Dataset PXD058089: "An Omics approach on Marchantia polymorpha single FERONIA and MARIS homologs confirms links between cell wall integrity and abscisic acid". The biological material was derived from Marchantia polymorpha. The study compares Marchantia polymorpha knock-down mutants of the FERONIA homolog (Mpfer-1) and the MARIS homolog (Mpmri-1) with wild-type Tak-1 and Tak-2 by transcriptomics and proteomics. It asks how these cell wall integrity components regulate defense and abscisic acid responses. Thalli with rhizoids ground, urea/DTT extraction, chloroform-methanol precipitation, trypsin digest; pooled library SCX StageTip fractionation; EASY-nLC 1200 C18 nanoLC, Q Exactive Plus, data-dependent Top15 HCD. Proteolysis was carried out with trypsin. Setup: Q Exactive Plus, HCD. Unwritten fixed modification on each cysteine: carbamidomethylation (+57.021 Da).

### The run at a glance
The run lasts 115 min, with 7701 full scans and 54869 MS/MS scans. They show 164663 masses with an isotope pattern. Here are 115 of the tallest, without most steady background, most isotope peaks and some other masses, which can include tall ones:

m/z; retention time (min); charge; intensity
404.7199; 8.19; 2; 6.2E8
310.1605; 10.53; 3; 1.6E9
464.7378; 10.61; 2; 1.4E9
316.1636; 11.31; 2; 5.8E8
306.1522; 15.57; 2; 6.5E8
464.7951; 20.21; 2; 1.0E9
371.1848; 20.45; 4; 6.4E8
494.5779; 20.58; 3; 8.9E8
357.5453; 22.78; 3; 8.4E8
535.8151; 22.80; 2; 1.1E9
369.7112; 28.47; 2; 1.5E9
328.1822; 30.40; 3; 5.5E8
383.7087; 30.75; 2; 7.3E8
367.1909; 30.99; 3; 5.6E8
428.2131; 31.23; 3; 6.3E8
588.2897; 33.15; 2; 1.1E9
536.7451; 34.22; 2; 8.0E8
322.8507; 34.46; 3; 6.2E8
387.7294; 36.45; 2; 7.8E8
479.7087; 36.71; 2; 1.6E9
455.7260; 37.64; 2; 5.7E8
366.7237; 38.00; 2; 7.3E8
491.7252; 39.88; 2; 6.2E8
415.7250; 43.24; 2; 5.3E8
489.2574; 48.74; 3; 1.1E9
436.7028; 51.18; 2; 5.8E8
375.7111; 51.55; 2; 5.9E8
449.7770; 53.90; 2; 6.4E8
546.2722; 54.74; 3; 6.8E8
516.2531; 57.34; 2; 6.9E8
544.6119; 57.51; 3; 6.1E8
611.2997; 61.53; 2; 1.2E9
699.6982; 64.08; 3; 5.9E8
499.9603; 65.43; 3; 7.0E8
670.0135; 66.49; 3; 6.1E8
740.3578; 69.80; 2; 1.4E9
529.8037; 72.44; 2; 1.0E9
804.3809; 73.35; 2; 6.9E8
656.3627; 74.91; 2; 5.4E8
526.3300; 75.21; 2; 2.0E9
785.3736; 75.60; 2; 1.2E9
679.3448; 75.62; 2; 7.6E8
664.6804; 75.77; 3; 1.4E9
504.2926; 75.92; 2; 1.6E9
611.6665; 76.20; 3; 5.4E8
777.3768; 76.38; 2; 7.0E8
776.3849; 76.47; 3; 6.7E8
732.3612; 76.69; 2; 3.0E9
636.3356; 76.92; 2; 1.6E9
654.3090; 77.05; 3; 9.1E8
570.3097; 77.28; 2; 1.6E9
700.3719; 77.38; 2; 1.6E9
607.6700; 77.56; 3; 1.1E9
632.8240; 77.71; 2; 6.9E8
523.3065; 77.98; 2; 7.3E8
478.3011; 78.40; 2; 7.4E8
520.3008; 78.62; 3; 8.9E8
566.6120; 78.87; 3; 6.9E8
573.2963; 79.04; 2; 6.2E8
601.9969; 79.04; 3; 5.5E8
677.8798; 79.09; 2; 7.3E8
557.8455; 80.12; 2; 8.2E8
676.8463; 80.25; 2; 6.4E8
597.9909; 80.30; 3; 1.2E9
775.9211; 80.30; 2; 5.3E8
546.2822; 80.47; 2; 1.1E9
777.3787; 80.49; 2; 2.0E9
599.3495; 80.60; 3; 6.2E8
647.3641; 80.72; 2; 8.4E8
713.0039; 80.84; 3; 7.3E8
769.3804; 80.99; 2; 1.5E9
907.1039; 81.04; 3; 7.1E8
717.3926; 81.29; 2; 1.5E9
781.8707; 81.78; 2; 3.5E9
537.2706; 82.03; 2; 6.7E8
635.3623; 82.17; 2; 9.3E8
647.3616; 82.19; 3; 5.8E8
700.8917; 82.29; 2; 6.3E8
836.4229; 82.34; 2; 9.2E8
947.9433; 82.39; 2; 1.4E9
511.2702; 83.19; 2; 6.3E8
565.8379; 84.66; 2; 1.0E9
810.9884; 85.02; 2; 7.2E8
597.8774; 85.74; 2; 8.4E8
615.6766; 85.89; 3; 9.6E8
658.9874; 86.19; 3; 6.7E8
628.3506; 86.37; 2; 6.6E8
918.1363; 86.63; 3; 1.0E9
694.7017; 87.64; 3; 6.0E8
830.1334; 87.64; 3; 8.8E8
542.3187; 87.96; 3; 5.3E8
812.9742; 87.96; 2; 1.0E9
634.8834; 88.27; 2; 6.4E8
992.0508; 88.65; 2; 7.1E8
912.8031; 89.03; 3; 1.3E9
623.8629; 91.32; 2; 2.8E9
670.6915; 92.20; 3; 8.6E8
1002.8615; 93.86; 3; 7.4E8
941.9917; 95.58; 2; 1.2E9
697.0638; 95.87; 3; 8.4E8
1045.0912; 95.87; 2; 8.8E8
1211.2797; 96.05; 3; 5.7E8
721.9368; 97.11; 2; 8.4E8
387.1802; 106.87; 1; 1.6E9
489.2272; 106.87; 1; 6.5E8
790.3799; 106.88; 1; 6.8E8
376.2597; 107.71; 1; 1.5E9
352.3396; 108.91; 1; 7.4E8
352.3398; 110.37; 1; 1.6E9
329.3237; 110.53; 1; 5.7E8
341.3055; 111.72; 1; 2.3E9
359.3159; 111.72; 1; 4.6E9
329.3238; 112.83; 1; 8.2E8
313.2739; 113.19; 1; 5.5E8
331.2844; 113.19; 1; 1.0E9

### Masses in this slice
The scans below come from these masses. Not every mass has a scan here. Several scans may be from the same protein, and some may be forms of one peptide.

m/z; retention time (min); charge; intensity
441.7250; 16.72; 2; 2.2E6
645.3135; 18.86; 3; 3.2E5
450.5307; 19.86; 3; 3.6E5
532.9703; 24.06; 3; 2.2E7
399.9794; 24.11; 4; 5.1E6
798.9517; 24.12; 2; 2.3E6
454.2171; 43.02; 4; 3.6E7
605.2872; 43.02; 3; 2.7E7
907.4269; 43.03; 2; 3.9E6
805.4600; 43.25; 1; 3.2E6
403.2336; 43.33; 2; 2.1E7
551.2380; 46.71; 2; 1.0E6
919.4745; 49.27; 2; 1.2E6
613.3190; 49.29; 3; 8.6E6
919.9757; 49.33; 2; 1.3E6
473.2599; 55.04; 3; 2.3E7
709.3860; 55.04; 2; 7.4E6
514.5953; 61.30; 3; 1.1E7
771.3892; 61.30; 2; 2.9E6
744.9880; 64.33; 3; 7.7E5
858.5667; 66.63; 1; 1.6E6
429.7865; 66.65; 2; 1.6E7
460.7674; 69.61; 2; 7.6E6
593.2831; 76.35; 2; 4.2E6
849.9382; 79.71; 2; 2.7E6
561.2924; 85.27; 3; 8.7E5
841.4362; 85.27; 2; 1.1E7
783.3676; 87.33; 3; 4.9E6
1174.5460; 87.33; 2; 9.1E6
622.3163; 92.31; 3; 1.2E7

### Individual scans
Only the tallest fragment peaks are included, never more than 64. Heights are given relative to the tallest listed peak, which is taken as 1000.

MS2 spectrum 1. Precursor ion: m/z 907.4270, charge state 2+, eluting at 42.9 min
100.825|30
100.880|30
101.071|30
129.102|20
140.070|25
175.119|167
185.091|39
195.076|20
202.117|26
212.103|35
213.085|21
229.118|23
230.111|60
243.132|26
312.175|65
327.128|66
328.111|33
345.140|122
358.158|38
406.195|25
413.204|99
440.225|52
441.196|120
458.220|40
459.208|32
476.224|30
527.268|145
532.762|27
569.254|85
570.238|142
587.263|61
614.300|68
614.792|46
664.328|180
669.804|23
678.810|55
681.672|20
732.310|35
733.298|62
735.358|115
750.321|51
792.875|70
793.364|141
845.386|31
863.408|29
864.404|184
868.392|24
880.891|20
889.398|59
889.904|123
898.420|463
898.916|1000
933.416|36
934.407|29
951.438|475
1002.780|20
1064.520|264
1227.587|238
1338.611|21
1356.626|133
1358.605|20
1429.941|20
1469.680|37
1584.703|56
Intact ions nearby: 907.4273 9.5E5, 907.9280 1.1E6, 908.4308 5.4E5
Ranked matches: {"QTDLEYLSAEHSQHR": "near certain"}
Annotation: 101.071: a1+, 175.119: y1+, 202.117: a2+, 212.103: b2-H2O+, 213.085: b2-NH3+, 229.118: DL internal, 230.111: b2+, 243.132: LE internal, 312.175: y2+, 327.128: b3-H2O+, 328.111: b3-NH3+, 345.140: b3+, 358.158: DLE internal, 406.195: LEY internal, 441.196: b4-NH3+, 458.220: b4+, 459.208: TDLE internal, 476.224: y8++, 527.268: y4+, 532.762: y9++, 569.254: b5-H2O+, 570.238: b5-NH3+, 587.263: b5+, 614.300: y10++, 664.328: y5+, 669.804: y11-H2O++, 678.810: y11++, 732.310: b6-H2O+, 733.298: b6-NH3+, 735.358: y12++, 750.321: b6+, 792.875: y13++, 793.364: y6+, 863.408: b7+, 864.404: y7+, 898.420: parent-H2O++, 898.916: parent-NH3++, 933.416: b8-NH3+, 934.407: y8-NH3+, 951.438: y8+, 1064.520: y9+, 1227.587: y10+, 1338.611: y11-H2O+, 1356.626: y11+

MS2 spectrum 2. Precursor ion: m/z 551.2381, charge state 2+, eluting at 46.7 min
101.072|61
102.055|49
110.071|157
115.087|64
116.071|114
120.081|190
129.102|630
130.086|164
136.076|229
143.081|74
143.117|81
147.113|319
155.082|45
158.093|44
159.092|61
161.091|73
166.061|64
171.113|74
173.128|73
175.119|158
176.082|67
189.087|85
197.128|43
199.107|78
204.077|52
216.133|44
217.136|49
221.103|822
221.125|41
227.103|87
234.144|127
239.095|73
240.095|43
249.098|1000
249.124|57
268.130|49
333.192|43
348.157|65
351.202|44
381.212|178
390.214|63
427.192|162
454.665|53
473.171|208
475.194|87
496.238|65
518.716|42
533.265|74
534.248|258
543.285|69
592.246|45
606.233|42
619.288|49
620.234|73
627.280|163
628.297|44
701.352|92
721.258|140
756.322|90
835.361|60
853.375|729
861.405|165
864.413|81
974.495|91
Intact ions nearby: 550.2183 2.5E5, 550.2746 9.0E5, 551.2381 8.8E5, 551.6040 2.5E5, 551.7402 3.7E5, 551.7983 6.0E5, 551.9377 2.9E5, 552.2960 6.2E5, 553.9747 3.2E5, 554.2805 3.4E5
Ranked matches: {"(pyro)-QHPEMDFSK": "near certain"}
Annotation: 101.072: imm(Q), 102.055: imm(E), 110.071: imm(H), 120.081: imm(F), 129.102: y1-H2O+, 130.086: y1-NH3+, 147.113: y1+, 199.107: PE-CO internal, 216.133: y2-H2O+, 221.103: a2+, 227.103: PE internal, 234.144: y2+, 249.098: b2+, 381.212: y3+, 427.192: y7++, 473.171: PEMD internal, 475.194: b4+, 496.238: y4+, 606.233: b5+, 620.234: PEMDF internal, 627.280: y5+, 721.258: b6+, 756.322: y6+, 835.361: y7-H2O+, 853.375: y7+

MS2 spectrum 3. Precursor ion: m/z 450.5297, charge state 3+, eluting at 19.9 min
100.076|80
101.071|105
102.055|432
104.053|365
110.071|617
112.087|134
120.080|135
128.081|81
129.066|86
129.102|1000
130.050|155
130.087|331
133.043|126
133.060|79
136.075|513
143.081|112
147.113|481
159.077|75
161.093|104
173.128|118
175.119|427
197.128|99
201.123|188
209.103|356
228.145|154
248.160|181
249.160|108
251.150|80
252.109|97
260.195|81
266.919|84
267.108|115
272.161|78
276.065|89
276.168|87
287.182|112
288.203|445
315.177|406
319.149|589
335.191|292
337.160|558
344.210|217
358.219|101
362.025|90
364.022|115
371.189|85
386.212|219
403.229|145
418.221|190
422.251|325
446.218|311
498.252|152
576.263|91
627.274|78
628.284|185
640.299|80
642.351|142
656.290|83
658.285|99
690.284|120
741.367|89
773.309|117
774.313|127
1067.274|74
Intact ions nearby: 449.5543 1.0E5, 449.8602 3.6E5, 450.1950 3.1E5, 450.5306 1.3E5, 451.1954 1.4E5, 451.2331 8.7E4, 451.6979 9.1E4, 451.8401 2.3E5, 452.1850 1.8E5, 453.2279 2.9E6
Ranked matches: {"RASMEDCYSTK isolated at M+2": "near certain"}
Annotation: 102.055: imm(E), 104.053: imm(M), 112.087: imm(R-NH3), 129.102: y1-H2O+, 130.087: y1-NH3+, 133.043: imm(C(cam)), 136.075: imm(Y), 147.113: y1+, 228.145: b2+, 248.160: y2+, 287.182: a3+, 315.177: b3+, 335.191: y3+, 418.221: a4+, 446.218: b4+, 498.252: y4+, 658.285: y5+, 690.284: b6+, 773.309: y6+, 774.313: y6+ M+1

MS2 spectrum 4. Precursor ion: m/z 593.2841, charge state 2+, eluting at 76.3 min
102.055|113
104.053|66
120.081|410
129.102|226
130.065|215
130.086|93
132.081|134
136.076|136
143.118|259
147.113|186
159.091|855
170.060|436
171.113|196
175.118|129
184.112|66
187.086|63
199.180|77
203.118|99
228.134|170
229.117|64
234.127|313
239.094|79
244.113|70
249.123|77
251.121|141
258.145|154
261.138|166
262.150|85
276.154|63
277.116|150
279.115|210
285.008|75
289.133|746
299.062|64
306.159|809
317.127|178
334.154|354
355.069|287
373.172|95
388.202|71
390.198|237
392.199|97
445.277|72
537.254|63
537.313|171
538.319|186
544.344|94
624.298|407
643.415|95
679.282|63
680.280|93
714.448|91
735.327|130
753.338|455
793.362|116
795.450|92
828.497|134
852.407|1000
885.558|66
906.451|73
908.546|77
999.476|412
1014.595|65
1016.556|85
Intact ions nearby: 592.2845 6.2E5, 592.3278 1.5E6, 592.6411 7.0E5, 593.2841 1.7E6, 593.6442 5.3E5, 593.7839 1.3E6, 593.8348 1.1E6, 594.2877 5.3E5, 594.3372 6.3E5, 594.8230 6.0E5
Ranked matches: {"WFVESFNEK": "near certain"}
Annotation: 102.055: imm(E), 120.081: imm(F), 129.102: y1-H2O+, 130.086: y1-NH3+, 147.113: y1+, 159.091: imm(W), 229.117: VE internal, 258.145: y2-H2O+, 276.154: y2+, 306.159: a2+, 334.154: b2+, 373.172: y3-NH3+, 390.198: y3+, 624.298: y5+, 735.327: y6-H2O+, 753.338: y6+, 852.407: y7+, 999.476: y8+

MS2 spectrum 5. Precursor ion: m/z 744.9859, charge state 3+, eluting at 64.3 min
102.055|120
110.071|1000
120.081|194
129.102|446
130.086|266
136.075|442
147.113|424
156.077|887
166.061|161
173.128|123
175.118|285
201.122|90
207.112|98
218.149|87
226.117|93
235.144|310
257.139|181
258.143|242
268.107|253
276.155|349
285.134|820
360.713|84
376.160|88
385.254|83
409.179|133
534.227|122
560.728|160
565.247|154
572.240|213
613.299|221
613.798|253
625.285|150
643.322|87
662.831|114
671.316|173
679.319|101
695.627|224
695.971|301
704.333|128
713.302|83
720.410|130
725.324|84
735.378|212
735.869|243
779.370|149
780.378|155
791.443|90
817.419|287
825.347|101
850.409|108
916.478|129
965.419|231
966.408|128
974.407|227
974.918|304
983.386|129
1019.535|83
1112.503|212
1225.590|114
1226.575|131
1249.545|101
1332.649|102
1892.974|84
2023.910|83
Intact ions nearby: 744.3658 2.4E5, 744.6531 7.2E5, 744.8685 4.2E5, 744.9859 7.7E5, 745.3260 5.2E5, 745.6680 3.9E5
Ranked matches: {"FHEENYYHFDATISSDEK isolated at M+1": "very likely"}
Annotation: 102.055: imm(E), 110.071: imm(H), 120.081: imm(F), 129.102: y1-H2O+, 130.086: y1-NH3+, 136.075: imm(Y), 147.113: y1+, 173.128: IS-CO internal, 201.122: IS internal, 257.139: a2+, 258.143: y2-H2O+, 276.155: y2+, 285.134: b2+, 560.728: b8++, 565.247: y5+, 625.285: y11++, 695.627: y17+++, 779.370: y7+, 780.378: y7+ M+1, 825.347: b13-H2O++, 850.409: y8+, 965.419: y16-H2O++, 974.407: y16++, 983.386: b7+, 1112.503: y10+, 1249.545: y11+

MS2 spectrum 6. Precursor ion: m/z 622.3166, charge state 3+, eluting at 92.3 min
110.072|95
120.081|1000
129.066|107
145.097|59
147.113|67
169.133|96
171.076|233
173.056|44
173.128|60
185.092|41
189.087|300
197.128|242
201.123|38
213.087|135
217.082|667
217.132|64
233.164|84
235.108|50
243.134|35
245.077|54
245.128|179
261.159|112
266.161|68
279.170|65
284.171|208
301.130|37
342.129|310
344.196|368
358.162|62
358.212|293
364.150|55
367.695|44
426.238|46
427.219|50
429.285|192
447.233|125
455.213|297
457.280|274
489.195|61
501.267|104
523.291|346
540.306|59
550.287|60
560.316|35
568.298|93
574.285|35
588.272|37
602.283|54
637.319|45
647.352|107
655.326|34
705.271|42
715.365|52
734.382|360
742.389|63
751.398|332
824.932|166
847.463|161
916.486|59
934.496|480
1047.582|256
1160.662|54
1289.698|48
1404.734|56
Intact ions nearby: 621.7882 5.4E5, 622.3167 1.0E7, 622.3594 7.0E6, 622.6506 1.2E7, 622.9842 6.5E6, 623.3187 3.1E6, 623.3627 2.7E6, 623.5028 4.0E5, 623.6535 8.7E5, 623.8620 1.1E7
Ranked matches: {"TDFPDELLSLSSLYHK": "near certain"}
Annotation: 110.072: imm(H), 120.081: imm(F), 147.113: y1+, 173.128: LS-CO internal, 185.092: PD-CO internal, 189.087: a2+, 201.123: LS internal, 213.087: PD internal, 217.082: b2+, 217.132: FP-CO internal, 243.134: EL internal, 245.077: DE internal, 245.128: FP internal, 266.161: y2-H2O+, 284.171: y2+, 301.130: YH internal, 342.129: PDE internal, 358.162: DEL internal, 364.150: b3+, 367.695: y6++, 447.233: y3+, 455.213: PDEL internal, 489.195: FPDE internal, 501.267: y13+++, 550.287: y14+++, 560.316: y4+, 568.298: PDELL internal, 647.352: y5+, 655.326: PDELLS internal, 705.271: b6+, 734.382: y6+, 742.389: y13-H2O++, 751.398: y13++, 824.932: y14++, 847.463: y7+, 916.486: y8-H2O+, 934.496: y8+, 1047.582: y9+, 1160.662: y10+, 1289.698: y11+, 1404.734: y12+

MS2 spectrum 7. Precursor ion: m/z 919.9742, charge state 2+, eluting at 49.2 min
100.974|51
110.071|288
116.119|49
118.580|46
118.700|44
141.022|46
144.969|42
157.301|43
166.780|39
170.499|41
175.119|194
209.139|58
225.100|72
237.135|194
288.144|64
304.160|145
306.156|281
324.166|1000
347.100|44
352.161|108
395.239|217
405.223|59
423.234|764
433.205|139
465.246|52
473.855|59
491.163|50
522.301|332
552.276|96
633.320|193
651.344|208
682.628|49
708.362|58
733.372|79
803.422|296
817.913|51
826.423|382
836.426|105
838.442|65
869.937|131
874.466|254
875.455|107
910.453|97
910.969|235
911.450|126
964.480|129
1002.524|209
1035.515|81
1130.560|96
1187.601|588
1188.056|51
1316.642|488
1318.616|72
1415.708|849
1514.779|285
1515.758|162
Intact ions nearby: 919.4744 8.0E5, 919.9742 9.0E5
Ranked matches: {"VSHVVEGQQAGLSIEER isolated at M+1": "near certain"}
Annotation: 110.071: imm(H), 175.119: y1+, 209.139: HV-CO internal, 225.100: SH internal, 237.135: HV internal, 304.160: y2+, 306.156: b3-H2O+, 324.166: b3+, 395.239: a4+, 405.223: b4-H2O+, 423.234: b4+, 433.205: y3+, 465.246: HVVE internal, 522.301: b5+, 633.320: y5+, 651.344: b6+, 708.362: b7+, 803.422: y7+, 817.913: y15-NH3++, 826.423: y15++, 836.426: b8+, 869.937: y16++, 874.466: y8+, 910.969: parent-NH3++, 964.480: b9+, 1002.524: y9+, 1035.515: b10+, 1187.601: y11+, 1316.642: y12+, 1415.708: y13+, 1514.779: y14+

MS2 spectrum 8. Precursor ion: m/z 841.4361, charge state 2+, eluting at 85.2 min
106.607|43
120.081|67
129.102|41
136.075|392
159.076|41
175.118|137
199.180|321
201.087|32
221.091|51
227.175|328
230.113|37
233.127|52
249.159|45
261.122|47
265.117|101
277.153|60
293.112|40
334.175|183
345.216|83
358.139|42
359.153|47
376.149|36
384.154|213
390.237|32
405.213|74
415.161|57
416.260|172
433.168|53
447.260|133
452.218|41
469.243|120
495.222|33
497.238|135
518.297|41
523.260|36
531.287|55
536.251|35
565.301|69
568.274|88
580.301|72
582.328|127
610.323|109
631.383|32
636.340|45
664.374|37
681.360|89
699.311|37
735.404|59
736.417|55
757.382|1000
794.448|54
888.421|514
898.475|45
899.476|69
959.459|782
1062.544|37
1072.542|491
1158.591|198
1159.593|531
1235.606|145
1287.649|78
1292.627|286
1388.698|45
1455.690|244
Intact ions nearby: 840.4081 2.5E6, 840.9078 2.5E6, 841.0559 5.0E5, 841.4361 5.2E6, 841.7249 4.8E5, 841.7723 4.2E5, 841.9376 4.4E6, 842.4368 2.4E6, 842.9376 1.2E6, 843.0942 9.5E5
Ranked matches: {"ILYGYLAMPEDIQR": "near certain"}
Annotation: 136.075: imm(Y), 175.118: y1+, 199.180: a2+, 221.091: YG internal, 227.175: b2+, 249.159: LY-CO internal, 277.153: LY internal, 334.175: LYG internal, 358.139: MPE internal, 384.154: YGY internal, 390.237: b3+, 405.213: GYLA internal, 416.260: y3+, 447.260: b4+, 497.238: LYGY internal, 531.287: y4+, 582.328: a5+, 610.323: b5+, 757.382: y6+, 794.448: b7+, 888.421: y7+, 959.459: y8+, 1072.542: y9+, 1235.606: y10+, 1292.627: y11+, 1455.690: y12+

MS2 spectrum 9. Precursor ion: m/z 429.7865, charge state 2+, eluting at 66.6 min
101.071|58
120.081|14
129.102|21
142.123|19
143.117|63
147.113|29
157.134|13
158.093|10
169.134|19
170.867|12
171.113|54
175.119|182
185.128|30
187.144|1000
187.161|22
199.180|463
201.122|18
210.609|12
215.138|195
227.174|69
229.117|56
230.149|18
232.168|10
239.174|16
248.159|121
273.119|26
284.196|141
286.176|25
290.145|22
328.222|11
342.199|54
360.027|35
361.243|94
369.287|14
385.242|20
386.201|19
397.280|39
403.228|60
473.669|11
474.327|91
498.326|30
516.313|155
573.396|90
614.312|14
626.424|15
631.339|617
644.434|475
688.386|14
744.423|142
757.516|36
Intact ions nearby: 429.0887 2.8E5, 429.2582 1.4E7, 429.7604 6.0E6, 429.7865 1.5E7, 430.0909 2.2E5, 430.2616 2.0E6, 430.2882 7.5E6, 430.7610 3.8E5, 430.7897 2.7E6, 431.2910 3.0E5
Ranked matches: {"TLAVLLTK": "near certain"}
Annotation: 129.102: y1-H2O+, 143.117: AV-CO internal, 147.113: y1+, 157.134: LA-CO internal, 171.113: AV internal, 185.128: LA internal, 187.144: a2+, 199.180: LL-CO internal, 215.138: b2+, 227.174: LL internal, 230.149: y2-H2O+, 248.159: y2+, 284.196: LAV internal, 286.176: b3+, 328.222: LLT internal, 361.243: y3+, 385.242: b4+, 397.280: LAVL internal, 474.327: y4+, 498.326: b5+, 573.396: y5+, 626.424: y6-H2O+, 644.434: y6+, 757.516: y7+

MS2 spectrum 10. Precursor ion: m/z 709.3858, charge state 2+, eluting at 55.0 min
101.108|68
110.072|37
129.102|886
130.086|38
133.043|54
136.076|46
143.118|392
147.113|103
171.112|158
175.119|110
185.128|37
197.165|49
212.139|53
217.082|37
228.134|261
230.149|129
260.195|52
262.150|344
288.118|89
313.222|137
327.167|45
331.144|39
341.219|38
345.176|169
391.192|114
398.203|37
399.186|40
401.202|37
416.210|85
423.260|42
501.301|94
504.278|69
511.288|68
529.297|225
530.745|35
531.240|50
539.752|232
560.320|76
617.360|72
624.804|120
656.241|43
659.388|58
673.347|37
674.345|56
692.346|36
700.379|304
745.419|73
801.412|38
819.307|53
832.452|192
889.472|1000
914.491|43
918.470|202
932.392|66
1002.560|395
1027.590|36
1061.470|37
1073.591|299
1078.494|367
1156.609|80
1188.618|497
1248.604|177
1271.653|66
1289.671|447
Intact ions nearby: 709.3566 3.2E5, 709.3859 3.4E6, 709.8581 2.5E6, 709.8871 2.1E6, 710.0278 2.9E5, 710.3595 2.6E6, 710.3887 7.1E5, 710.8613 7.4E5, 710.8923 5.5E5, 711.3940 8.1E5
Ranked matches: {"KTDALGSQLLESR": "near certain"}
Annotation: 101.108: a1+, 143.118: LG-CO internal, 171.112: LG internal, 175.119: y1+, 185.128: AL internal, 212.139: b2-H2O+, 217.082: TD internal, 230.149: b2+, 262.150: y2+, 288.118: TDA internal, 327.167: b3-H2O+, 345.176: b3+, 391.192: y3+, 398.203: b4-H2O+, 399.186: b4-NH3+, 401.202: b8++, 416.210: b4+, 501.301: a5+, 504.278: y4+, 511.288: b5-H2O+, 529.297: b5+, 617.360: y5+, 673.347: b7+, 700.379: parent-H2O++, 745.419: y6+, 801.412: b8+, 832.452: y7+, 889.472: y8+, 914.491: b9+, 1002.560: y9+, 1027.590: b10+, 1073.591: y10+, 1156.609: b11+, 1188.618: y11+, 1271.653: y12-H2O+, 1289.671: y12+

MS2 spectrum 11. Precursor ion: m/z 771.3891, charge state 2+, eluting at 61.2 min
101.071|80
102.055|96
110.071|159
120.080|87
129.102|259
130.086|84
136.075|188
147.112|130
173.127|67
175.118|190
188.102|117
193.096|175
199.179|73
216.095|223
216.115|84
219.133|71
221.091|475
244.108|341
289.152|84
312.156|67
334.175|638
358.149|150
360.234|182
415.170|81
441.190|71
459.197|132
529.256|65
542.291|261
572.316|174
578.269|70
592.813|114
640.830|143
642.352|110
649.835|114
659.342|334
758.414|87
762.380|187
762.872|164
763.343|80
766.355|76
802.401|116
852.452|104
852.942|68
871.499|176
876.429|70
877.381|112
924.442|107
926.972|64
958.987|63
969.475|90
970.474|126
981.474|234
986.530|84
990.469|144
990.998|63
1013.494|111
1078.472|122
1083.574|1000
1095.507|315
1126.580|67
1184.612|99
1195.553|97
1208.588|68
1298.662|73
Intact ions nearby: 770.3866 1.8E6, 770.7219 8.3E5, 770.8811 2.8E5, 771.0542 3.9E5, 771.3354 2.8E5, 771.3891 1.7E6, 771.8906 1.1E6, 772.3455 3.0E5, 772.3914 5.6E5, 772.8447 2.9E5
Ranked matches: {"GWNTPDLVSPDGKR": "near certain"}
Annotation: 175.118: y1+, 188.102: NT-CO internal, 216.095: NT internal, 216.115: a2+, 244.108: b2+, 358.149: b3+, 360.234: y3+, 441.190: b4-H2O+, 459.197: b4+, 542.291: y10++, 572.316: y5+, 592.813: y11++, 640.830: y12-H2O++, 649.835: y12++, 659.342: y6+, 758.414: y7+, 762.380: parent-H2O++, 762.872: parent-NH3++, 766.355: b7-H2O+, 871.499: y8+, 986.530: y9+, 1083.574: y10+, 1184.612: y11+, 1298.662: y12+

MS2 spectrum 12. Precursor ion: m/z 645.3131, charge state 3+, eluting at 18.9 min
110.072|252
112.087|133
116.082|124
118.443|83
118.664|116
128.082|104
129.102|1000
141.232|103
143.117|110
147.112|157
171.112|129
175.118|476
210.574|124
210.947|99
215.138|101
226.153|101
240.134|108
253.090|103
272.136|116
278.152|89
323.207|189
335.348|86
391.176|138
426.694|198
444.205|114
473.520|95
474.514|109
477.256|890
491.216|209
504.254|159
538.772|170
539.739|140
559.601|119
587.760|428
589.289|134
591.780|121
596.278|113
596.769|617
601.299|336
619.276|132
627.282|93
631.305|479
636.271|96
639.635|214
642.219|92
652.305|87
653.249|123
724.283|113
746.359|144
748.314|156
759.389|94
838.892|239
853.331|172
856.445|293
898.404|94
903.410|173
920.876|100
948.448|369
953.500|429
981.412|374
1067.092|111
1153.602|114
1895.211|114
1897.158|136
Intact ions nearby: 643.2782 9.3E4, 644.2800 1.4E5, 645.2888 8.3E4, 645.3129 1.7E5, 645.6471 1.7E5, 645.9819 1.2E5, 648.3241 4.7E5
Ranked matches: {"KEADAHEAEPPKPETER": "near certain"}
Annotation: 110.072: imm(H), 112.087: imm(R-NH3), 175.118: y1+, 226.153: PK internal, 240.134: b2-H2O+, 323.207: PPK internal, 391.176: b7++, 426.694: b8++, 444.205: b4+, 477.256: y8++, 491.216: b9++, 539.739: b10++, 559.601: y15+++, 631.305: y5+, 639.635: parent-NH3+++, 652.305: b6+, 759.389: y6+, 838.892: y15++, 856.445: y7+, 903.410: y16++, 953.500: y8+, 981.412: b9+, 1153.602: y10+

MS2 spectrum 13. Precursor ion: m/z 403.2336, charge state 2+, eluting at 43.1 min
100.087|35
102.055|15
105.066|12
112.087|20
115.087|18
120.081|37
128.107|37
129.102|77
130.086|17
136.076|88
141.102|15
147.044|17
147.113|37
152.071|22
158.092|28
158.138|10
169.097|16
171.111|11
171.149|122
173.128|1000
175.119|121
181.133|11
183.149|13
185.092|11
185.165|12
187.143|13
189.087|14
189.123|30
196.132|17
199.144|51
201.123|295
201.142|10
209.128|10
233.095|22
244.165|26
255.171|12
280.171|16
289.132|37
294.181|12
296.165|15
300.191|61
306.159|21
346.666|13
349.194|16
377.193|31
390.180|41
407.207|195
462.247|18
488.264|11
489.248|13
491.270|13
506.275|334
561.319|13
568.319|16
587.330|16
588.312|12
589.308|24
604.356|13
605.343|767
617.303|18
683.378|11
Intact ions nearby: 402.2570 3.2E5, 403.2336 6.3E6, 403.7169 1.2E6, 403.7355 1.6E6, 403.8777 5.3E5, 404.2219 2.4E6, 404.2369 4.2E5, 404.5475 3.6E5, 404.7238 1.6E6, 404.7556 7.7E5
Ranked matches: {"SIVVTMR": "very likely"}
Annotation: 112.087: imm(R-NH3), 158.092: y1-NH3+, 171.149: VV-CO internal, 173.128: a2+, 175.119: y1+, 199.144: VV internal, 201.123: b2+, 233.095: TM internal, 289.132: y2-NH3+, 300.191: b3+, 306.159: y2+, 390.180: y3-NH3+, 407.207: y3+, 488.264: y4-H2O+, 489.248: y4-NH3+, 506.275: y4+, 587.330: y5-H2O+, 588.312: y5-NH3+, 605.343: y5+

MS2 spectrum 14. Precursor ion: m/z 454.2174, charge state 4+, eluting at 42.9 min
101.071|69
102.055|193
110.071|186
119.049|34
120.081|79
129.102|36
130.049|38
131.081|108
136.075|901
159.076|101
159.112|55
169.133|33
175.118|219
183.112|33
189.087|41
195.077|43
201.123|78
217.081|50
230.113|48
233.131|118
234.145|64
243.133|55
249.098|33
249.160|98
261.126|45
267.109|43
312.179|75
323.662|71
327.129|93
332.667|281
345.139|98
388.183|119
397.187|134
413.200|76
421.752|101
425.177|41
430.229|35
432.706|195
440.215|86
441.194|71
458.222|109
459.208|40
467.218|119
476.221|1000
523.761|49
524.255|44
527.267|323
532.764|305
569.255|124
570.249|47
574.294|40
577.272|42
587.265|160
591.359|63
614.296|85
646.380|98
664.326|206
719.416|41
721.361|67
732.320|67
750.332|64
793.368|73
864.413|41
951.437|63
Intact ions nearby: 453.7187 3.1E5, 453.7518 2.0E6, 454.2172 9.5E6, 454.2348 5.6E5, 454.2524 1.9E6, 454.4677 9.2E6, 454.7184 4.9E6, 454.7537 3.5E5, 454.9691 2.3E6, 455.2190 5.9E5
Same neutral mass as scan 1, in a different charge state and at about the same time. Recurring here: scan 1's y4+, y5+, y6+, y7+, y8+, y8++, y9++ and y10++.
Ranked matches: {"QTDLEYLSAEHSQHR": "near certain"}
Annotation: 101.071: a1+, 102.055: imm(E), 110.071: imm(H), 131.081: SA-CO internal, 136.075: imm(Y), 159.076: SA internal, 175.118: y1+, 183.112: LS-H2O internal, 189.087: TD-CO internal, 201.123: LS internal, 217.081: TD internal, 230.113: b2+, 243.133: LE internal, 249.098: EH-H2O internal, 267.109: EH internal, 312.179: y2+, 323.662: y5-H2O++, 327.129: b3-H2O+, 332.667: y5++, 345.139: b3+, 388.183: y6-H2O++, 397.187: y6++, 425.177: SAEH internal, 430.229: a4+, 432.706: y7++, 440.215: b4-H2O+, 441.194: b4-NH3+, 458.222: b4+, 459.208: TDLE internal, 467.218: y8-H2O++, 476.221: y8++, 523.761: y9-H2O++, 524.255: y9-NH3++, 527.267: y4+, 532.764: y9++, 569.255: b5-H2O+, 587.265: b5+, 614.296: y10++, 664.326: y5+, 732.320: b6-H2O+, 750.332: b6+, 793.368: y6+, 864.413: y7+, 951.437: y8+

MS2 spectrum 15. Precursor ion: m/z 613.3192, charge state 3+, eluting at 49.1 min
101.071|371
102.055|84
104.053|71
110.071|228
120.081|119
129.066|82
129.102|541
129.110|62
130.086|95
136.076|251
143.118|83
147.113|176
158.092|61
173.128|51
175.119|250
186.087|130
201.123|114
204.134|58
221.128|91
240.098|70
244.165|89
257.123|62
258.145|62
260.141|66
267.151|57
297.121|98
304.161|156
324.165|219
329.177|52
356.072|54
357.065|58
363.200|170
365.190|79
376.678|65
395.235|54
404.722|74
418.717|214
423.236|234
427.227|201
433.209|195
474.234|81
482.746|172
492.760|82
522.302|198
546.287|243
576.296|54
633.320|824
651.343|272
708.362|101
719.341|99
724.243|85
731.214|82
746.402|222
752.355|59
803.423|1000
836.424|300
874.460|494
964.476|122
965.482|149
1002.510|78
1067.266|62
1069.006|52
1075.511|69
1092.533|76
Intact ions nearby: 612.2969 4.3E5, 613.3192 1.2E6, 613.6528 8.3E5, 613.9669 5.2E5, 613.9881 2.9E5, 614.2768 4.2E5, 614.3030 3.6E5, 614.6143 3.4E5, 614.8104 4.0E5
Ranked matches: {"VSHVVEGQQAGLSIEER": "near certain"}
Annotation: 101.071: imm(Q), 102.055: imm(E), 110.071: imm(H), 129.066: AG internal, 158.092: y1-NH3+, 173.128: LS-CO internal, 175.119: y1+, 186.087: GQ internal, 201.123: LS internal, 257.123: QQ internal, 258.145: GLS internal, 304.161: y2+, 324.165: b3+, 365.190: y6-NH3++, 418.717: b8++, 423.236: b4+, 433.209: y3+, 474.234: b9-NH3++, 482.746: b9++, 492.760: y9-H2O++, 522.302: b5+, 546.287: y4+, 633.320: y5+, 651.343: b6+, 708.362: b7+, 746.402: y6+, 803.423: y7+, 836.424: b8+, 874.460: y8+, 964.476: b9+, 1002.510: y9+, 1075.511: b11-NH3+, 1092.533: b11+

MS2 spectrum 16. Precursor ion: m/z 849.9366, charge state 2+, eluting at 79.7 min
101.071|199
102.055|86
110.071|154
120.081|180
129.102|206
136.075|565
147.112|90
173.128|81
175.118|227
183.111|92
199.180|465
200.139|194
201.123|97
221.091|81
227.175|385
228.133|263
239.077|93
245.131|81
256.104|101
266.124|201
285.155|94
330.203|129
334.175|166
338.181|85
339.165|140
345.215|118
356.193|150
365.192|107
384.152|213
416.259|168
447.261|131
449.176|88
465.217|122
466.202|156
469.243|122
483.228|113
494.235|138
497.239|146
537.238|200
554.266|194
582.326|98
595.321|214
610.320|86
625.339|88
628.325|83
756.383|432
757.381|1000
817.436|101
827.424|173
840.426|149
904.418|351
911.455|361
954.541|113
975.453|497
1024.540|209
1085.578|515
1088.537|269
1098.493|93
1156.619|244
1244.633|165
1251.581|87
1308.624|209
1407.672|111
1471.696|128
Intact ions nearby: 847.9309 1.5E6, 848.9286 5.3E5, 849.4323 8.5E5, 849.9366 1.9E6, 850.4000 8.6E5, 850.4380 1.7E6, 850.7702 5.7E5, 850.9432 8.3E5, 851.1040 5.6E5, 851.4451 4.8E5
Ranked matches: {"ILYGYLAM(ox)PEDIQR isolated at M+1": "near certain"}
Annotation: 101.071: imm(Q), 102.055: imm(E), 136.075: imm(Y), 175.118: y1+, 199.180: a2+, 227.175: b2+, 334.175: LYG internal, 384.152: YGY internal, 416.259: y3+, 447.261: b4+, 497.239: LYGY internal, 582.326: a5+, 610.320: b5+, 757.381: y6+, 817.436: parent-CH4SO++, 840.426: parent-H2O++, 904.418: y7+, 911.455: y8-CH4SO+, 975.453: y8+, 1024.540: y9-CH4SO+, 1088.537: y9+, 1308.624: y11+, 1471.696: y12+

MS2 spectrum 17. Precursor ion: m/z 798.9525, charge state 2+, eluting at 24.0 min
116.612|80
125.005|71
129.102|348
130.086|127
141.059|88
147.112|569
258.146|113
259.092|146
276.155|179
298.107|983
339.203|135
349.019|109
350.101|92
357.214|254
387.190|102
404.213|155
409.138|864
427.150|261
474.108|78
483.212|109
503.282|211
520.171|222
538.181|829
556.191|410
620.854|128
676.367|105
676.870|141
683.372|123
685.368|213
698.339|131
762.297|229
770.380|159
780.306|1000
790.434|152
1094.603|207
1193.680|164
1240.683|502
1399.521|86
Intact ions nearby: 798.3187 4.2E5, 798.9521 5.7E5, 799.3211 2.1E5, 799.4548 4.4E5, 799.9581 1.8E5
Ranked matches: {"KVEPVKQDAVVQEK": "very likely"}
Annotation: 129.102: y1-H2O+, 130.086: y1-NH3+, 147.112: y1+, 258.146: y2-H2O+, 276.155: y2+, 339.203: b3-H2O+, 357.214: b3+, 387.190: y3-NH3+, 404.213: y3+, 503.282: y4+, 620.854: y11++, 676.367: y12-H2O++, 676.870: y12-H2O++ M+1, 685.368: y12++, 790.434: parent-NH3++, 1094.603: b10+, 1193.680: b11+, 1240.683: y11+

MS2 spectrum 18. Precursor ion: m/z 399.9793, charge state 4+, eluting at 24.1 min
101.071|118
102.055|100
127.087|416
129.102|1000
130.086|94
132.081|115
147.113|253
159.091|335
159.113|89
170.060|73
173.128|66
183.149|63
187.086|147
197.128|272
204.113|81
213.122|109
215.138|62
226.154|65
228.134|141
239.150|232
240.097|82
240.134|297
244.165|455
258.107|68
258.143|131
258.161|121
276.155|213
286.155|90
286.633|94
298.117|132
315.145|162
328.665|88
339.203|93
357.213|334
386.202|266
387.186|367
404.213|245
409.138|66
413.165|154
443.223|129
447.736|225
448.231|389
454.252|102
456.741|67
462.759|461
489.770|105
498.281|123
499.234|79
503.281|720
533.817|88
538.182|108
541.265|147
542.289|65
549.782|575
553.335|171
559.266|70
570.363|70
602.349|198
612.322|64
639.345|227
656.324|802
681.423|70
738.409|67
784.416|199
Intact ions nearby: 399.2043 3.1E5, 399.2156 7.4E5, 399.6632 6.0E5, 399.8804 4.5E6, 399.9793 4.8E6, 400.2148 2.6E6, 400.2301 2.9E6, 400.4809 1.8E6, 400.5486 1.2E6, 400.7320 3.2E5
The same neutral mass as scan 17, at another charge and at about the same time. Shared peaks include scan 17's b3+, y1+, y2+, y3+ and y4+.
Ranked matches: {"KVEPVKQDAVVQEK": "near certain"}
Annotation: 101.071: imm(Q), 102.055: imm(E), 129.102: y1-H2O+, 130.086: y1-NH3+, 147.113: y1+, 258.143: y2-H2O+, 276.155: y2+, 339.203: b3-H2O+, 357.213: b3+, 386.202: y3-H2O+, 387.186: y3-NH3+, 404.213: y3+, 443.223: KQDA internal, 454.252: b8-NH3++, 462.759: b8++, 489.770: b9-NH3++, 498.281: b9++, 503.281: y4+, 553.335: b5+, 602.349: y5+, 639.345: PVKQDA internal, 681.423: b6+

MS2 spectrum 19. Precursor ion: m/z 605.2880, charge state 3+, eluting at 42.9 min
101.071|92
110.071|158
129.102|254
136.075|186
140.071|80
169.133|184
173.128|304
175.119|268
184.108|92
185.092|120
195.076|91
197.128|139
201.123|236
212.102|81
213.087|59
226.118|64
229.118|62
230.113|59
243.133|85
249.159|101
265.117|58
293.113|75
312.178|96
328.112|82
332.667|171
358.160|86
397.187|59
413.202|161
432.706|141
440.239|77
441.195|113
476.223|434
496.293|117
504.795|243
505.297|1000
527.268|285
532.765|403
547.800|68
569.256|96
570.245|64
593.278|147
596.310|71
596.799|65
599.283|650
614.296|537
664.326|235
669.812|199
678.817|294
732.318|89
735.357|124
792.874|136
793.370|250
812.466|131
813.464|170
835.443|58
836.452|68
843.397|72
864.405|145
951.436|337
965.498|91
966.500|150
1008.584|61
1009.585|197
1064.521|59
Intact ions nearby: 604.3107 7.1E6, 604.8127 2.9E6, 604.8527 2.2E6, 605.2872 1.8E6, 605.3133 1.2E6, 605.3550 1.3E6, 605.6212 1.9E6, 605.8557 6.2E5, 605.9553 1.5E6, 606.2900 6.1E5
Same neutral mass as scan 14, in a different charge state and at about the same time. The peaks in common include that scan's y6+, y6++, y7+, y7++, y8+, y8++, y9++ and y10++.
Ranked matches: {"QTDLEYLSAEHSQHR": "near certain"}
Annotation: 101.071: a1+, 110.071: imm(H), 136.075: imm(Y), 173.128: LS-CO internal, 175.119: y1+, 201.123: LS internal, 212.102: b2-H2O+, 213.087: b2-NH3+, 229.118: DL internal, 230.113: b2+, 243.133: LE internal, 265.117: EY-CO internal, 293.113: EY internal, 312.178: y2+, 328.112: b3-NH3+, 332.667: y5++, 358.160: DLE internal, 397.187: y6++, 432.706: y7++, 440.239: y3+, 441.195: b4-NH3+, 476.223: y8++, 527.268: y4+, 532.765: y9++, 569.256: b5-H2O+, 570.245: b5-NH3+, 599.283: parent-H2O+++, 614.296: y10++, 664.326: y5+, 669.812: y11-H2O++, 678.817: y11++, 732.318: b6-H2O+, 735.357: y12++, 792.874: y13++, 793.370: y6+, 843.397: y14++, 864.405: y7+, 951.436: y8+, 1064.521: y9+

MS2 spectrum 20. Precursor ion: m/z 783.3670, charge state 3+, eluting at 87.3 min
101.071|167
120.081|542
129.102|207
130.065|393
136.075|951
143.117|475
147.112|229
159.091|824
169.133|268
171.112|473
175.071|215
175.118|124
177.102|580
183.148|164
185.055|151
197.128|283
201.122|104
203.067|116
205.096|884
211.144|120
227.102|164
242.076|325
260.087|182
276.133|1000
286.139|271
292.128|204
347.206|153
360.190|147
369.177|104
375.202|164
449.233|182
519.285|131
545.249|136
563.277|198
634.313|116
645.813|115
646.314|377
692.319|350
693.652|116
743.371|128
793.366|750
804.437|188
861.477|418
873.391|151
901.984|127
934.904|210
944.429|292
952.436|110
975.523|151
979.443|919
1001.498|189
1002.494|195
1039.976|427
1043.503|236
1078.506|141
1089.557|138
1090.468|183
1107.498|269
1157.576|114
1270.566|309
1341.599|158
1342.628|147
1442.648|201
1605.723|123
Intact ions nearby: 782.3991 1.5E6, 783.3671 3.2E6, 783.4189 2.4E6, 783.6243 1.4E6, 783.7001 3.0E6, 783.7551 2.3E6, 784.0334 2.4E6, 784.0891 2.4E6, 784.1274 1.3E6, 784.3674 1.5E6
Ranked matches: {"GFAVGDPVYTAYQWTENSSGAK": "near certain"}
Annotation: 101.071: imm(Q), 120.081: imm(F), 129.102: y1-H2O+, 136.075: imm(Y), 143.117: AV-CO internal, 147.112: y1+, 159.091: imm(W), 169.133: PV-CO internal, 171.112: AV internal, 175.071: SS internal, 177.102: a2+, 197.128: PV internal, 201.122: y2-NH3+, 205.096: b2+, 276.133: b3+, 292.128: YQ internal, 347.206: a4+, 360.190: PVY internal, 369.177: VGDP internal, 375.202: b4+, 449.233: y5+, 545.249: y10-H2O++, 563.277: y6+, 692.319: y7+, 743.371: b8+, 793.366: y8+, 979.443: y9+, 1078.506: b11+, 1090.468: y10-NH3+, 1107.498: y10+, 1270.566: y11+, 1341.599: y12+, 1442.648: y13+, 1605.723: y14+
Probably co-isolated: DSGAGYVAWGHSTVVGPFGEIVATTEHEEK, 4+, precursor 783.37. Ions: 203.067: b2+, 260.087: b3+, 873.391: y7+, 944.429: y8+, 1043.503: y9+

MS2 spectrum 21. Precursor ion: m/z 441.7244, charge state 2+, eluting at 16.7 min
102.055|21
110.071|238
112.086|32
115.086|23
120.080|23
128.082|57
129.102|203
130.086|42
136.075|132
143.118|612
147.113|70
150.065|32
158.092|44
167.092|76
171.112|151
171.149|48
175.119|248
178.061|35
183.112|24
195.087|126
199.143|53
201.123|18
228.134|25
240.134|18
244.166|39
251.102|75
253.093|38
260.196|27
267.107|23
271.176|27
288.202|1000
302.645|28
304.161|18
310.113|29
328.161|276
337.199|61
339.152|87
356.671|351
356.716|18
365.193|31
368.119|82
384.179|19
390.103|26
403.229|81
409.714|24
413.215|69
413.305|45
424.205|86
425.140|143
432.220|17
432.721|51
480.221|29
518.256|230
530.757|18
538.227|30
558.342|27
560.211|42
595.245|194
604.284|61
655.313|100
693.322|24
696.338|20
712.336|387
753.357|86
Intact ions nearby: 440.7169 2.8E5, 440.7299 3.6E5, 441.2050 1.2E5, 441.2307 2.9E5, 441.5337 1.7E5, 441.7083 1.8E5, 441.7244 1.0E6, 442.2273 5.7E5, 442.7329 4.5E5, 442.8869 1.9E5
Ranked matches: {"GLGHDDIR": "near certain"}
Annotation: 110.071: imm(H), 112.086: imm(R-NH3), 143.118: a2+, 158.092: y1-NH3+, 167.092: GH-CO internal, 171.112: b2+, 175.119: y1+, 195.087: GH internal, 228.134: b3+, 253.093: HD internal, 271.176: y2-NH3+, 288.202: y2+, 310.113: GHD internal, 328.161: y5++, 337.199: a4+, 356.671: y6++, 365.193: b4+, 368.119: HDD internal, 403.229: y3+, 413.215: y7++, 425.140: GHDD internal, 432.721: parent-H2O++, 480.221: b5+, 518.256: y4+, 595.245: b6+, 655.313: y5+, 712.336: y6+

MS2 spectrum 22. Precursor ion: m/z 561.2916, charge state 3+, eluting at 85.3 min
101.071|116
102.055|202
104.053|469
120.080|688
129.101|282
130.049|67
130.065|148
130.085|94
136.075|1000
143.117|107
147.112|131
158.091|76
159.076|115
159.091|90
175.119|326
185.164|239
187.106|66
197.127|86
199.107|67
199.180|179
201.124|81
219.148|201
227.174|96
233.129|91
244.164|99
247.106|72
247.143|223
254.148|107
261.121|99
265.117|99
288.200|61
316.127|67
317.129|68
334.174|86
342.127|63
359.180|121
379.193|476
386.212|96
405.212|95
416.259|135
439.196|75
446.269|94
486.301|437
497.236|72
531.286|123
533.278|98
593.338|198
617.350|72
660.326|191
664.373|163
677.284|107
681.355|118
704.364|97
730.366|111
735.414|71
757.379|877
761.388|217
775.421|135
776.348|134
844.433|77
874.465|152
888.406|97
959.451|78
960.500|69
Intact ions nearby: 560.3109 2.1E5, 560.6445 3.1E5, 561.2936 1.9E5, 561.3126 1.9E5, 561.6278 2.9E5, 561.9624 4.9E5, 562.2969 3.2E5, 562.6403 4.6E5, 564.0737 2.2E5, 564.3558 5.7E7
Same neutral mass as scan 8, in a different charge state and at about the same time. The peaks in common include that scan's b2+, y1+, y3+, y4+, y6+ and y8+.
Ranked matches: {"ILYGYLAMPEDIQR": "near certain"}
Annotation: 101.071: imm(Q), 102.055: imm(E), 104.053: imm(M), 136.075: imm(Y), 158.091: y1-NH3+, 175.119: y1+, 199.180: a2+, 227.174: b2+, 334.174: LYG internal, 342.127: PED internal, 379.193: y6++, 405.212: GYLA internal, 416.259: y3+, 497.236: LYGY internal, 531.286: y4+, 660.326: y5+, 757.379: y6+, 959.451: y8+

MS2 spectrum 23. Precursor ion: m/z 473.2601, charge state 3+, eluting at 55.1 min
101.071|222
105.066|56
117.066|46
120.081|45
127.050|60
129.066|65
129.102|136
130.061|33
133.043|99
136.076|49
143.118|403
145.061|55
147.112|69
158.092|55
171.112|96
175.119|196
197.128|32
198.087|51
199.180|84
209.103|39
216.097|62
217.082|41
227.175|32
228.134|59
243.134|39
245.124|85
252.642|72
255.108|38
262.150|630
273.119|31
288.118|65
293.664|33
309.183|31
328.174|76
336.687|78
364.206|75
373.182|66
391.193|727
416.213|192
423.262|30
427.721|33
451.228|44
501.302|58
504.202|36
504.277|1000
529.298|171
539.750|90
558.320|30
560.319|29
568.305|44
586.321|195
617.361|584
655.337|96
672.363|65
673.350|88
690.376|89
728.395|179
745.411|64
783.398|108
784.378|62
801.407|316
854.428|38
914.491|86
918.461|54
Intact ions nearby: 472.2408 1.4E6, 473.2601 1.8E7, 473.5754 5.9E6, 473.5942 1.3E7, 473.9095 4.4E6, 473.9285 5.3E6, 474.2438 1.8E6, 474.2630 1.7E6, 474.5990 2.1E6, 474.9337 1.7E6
The same neutral mass as scan 10, at another charge and at about the same time. The peaks in common include that scan's b7+, b8+, b9+, y1+, y2+, y3+, y4+ and y5+.
Ranked matches: {"KTDALGSQLLESR": "near certain"}
Annotation: 101.071: imm(Q), 117.066: GS-CO internal, 127.050: GS-H2O internal, 145.061: GS internal, 158.092: y1-NH3+, 175.119: y1+, 198.087: SQ-H2O internal, 199.180: LL-CO internal, 216.097: SQ internal, 217.082: TD internal, 227.175: LL internal, 243.134: LE internal, 245.124: y2-NH3+, 252.642: y4++, 255.108: GSQ-H2O internal, 262.150: y2+, 273.119: GSQ internal, 288.118: TDA internal, 293.664: b6++, 309.183: y5++, 328.174: b7-H2O++, 364.206: y6-H2O++, 373.182: y3-H2O+, 391.193: y3+, 416.213: b4+, 501.302: a5+, 504.277: y4+, 529.298: b5+, 558.320: a6+, 568.305: b6-H2O+, 586.321: b6+, 617.361: y5+, 655.337: b7-H2O+, 673.350: b7+, 728.395: y6-NH3+, 783.398: b8-H2O+, 784.378: b8-NH3+, 801.407: b8+, 914.491: b9+
Probably co-isolated: AVGICGSDVHYLK, 3+, precursor 473.57. Ions: 147.112: y1+, 171.112: b2+, 228.134: b3+, 423.262: y3+, 560.319: y4+, 918.461: y8+

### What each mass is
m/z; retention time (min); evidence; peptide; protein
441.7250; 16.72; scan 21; GLGHDDIR; RING-type domain-containing protein (A0A176VLC9)
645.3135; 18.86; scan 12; KEADAHEAEPPKPETER; RING-type domain-containing protein (A0A176VLC9)
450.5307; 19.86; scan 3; RASMEDCYSTK isolated at M+2; protein-serine/threonine phosphatase (A0AAF6B506)
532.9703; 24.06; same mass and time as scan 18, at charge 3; KVEPVKQDAVVQEK; CS domain-containing protein (A0A176VQ92)
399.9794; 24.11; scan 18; KVEPVKQDAVVQEK; CS domain-containing protein (A0A176VQ92)
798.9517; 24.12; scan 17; KVEPVKQDAVVQEK; CS domain-containing protein (A0A176VQ92)
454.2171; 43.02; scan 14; QTDLEYLSAEHSQHR; protein-serine/threonine phosphatase (A0AAF6B506)
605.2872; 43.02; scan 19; QTDLEYLSAEHSQHR; protein-serine/threonine phosphatase (A0AAF6B506)
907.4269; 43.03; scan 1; QTDLEYLSAEHSQHR; protein-serine/threonine phosphatase (A0AAF6B506)
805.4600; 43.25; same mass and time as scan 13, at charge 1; SIVVTMR; Uncharacterized protein (A0AAF6BWS5)
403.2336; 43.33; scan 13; SIVVTMR; Uncharacterized protein (A0AAF6BWS5)
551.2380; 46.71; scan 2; (pyro)-QHPEMDFSK; CS domain-containing protein (A0A176VQ92)
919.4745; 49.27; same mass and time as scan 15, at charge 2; VSHVVEGQQAGLSIEER; RING-type domain-containing protein (A0A176VLC9)
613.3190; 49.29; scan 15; VSHVVEGQQAGLSIEER; RING-type domain-containing protein (A0A176VLC9)
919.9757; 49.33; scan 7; VSHVVEGQQAGLSIEER isolated at M+1; RING-type domain-containing protein (A0A176VLC9)
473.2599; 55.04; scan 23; KTDALGSQLLESR; CS domain-containing protein (A0A176VQ92)
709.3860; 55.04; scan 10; KTDALGSQLLESR; CS domain-containing protein (A0A176VQ92)
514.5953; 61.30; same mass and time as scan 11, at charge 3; GWNTPDLVSPDGKR; RING-type domain-containing protein (A0A176VLC9)
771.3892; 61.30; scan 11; GWNTPDLVSPDGKR; RING-type domain-containing protein (A0A176VLC9)
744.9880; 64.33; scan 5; FHEENYYHFDATISSDEK isolated at M+1; Uncharacterized protein (A0AAF6BWS5)
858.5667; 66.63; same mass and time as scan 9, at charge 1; TLAVLLTK; CS domain-containing protein (A0A176VQ92)
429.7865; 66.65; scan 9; TLAVLLTK; CS domain-containing protein (A0A176VQ92)
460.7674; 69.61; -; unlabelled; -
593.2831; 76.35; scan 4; WFVESFNEK; RING-type domain-containing protein (A0A176VLC9)
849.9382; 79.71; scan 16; ILYGYLAM(ox)PEDIQR isolated at M+1; RING-type domain-containing protein (A0A176VLC9)
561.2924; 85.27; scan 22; ILYGYLAMPEDIQR; RING-type domain-containing protein (A0A176VLC9)
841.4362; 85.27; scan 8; ILYGYLAMPEDIQR; RING-type domain-containing protein (A0A176VLC9)
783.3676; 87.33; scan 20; GFAVGDPVYTAYQWTENSSGAK; Uncharacterized protein (A0AAF6BWS5)
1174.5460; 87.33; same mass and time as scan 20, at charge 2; GFAVGDPVYTAYQWTENSSGAK; Uncharacterized protein (A0AAF6BWS5)
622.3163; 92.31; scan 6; TDFPDELLSLSSLYHK; RING-type domain-containing protein (A0A176VLC9)

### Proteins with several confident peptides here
- Scans 1, 3, 14 and 19: 2 peptides of protein-serine/threonine phosphatase (Mp_4g00910, A0AAF6B506). These scans cover residues 43-53 and 108-122 of its 287 residues.
- Scans 2, 9, 10, 17, 18 and 23: 4 peptides of CS domain-containing protein (AXG93_4697s1080, A0A176VQ92). These scans cover residues 78-90, 124-137, 257-264 and 336-344 of its 348 residues.
- Scans 4, 6, 7, 8, 11, 12, 15, 16, 21 and 22: 7 peptides of RING-type domain-containing protein (AXG93_2550s1060, A0A176VLC9). These scans cover residues 155-187, 264-280, 471-478, 551-578 and 588-596 of its 899 residues.
- Scans 5, 13 and 20: 3 peptides of Uncharacterized protein (Mp_7g06490, A0AAF6BWS5). These scans cover residues 26-47 and 71-95 of its 235 residues.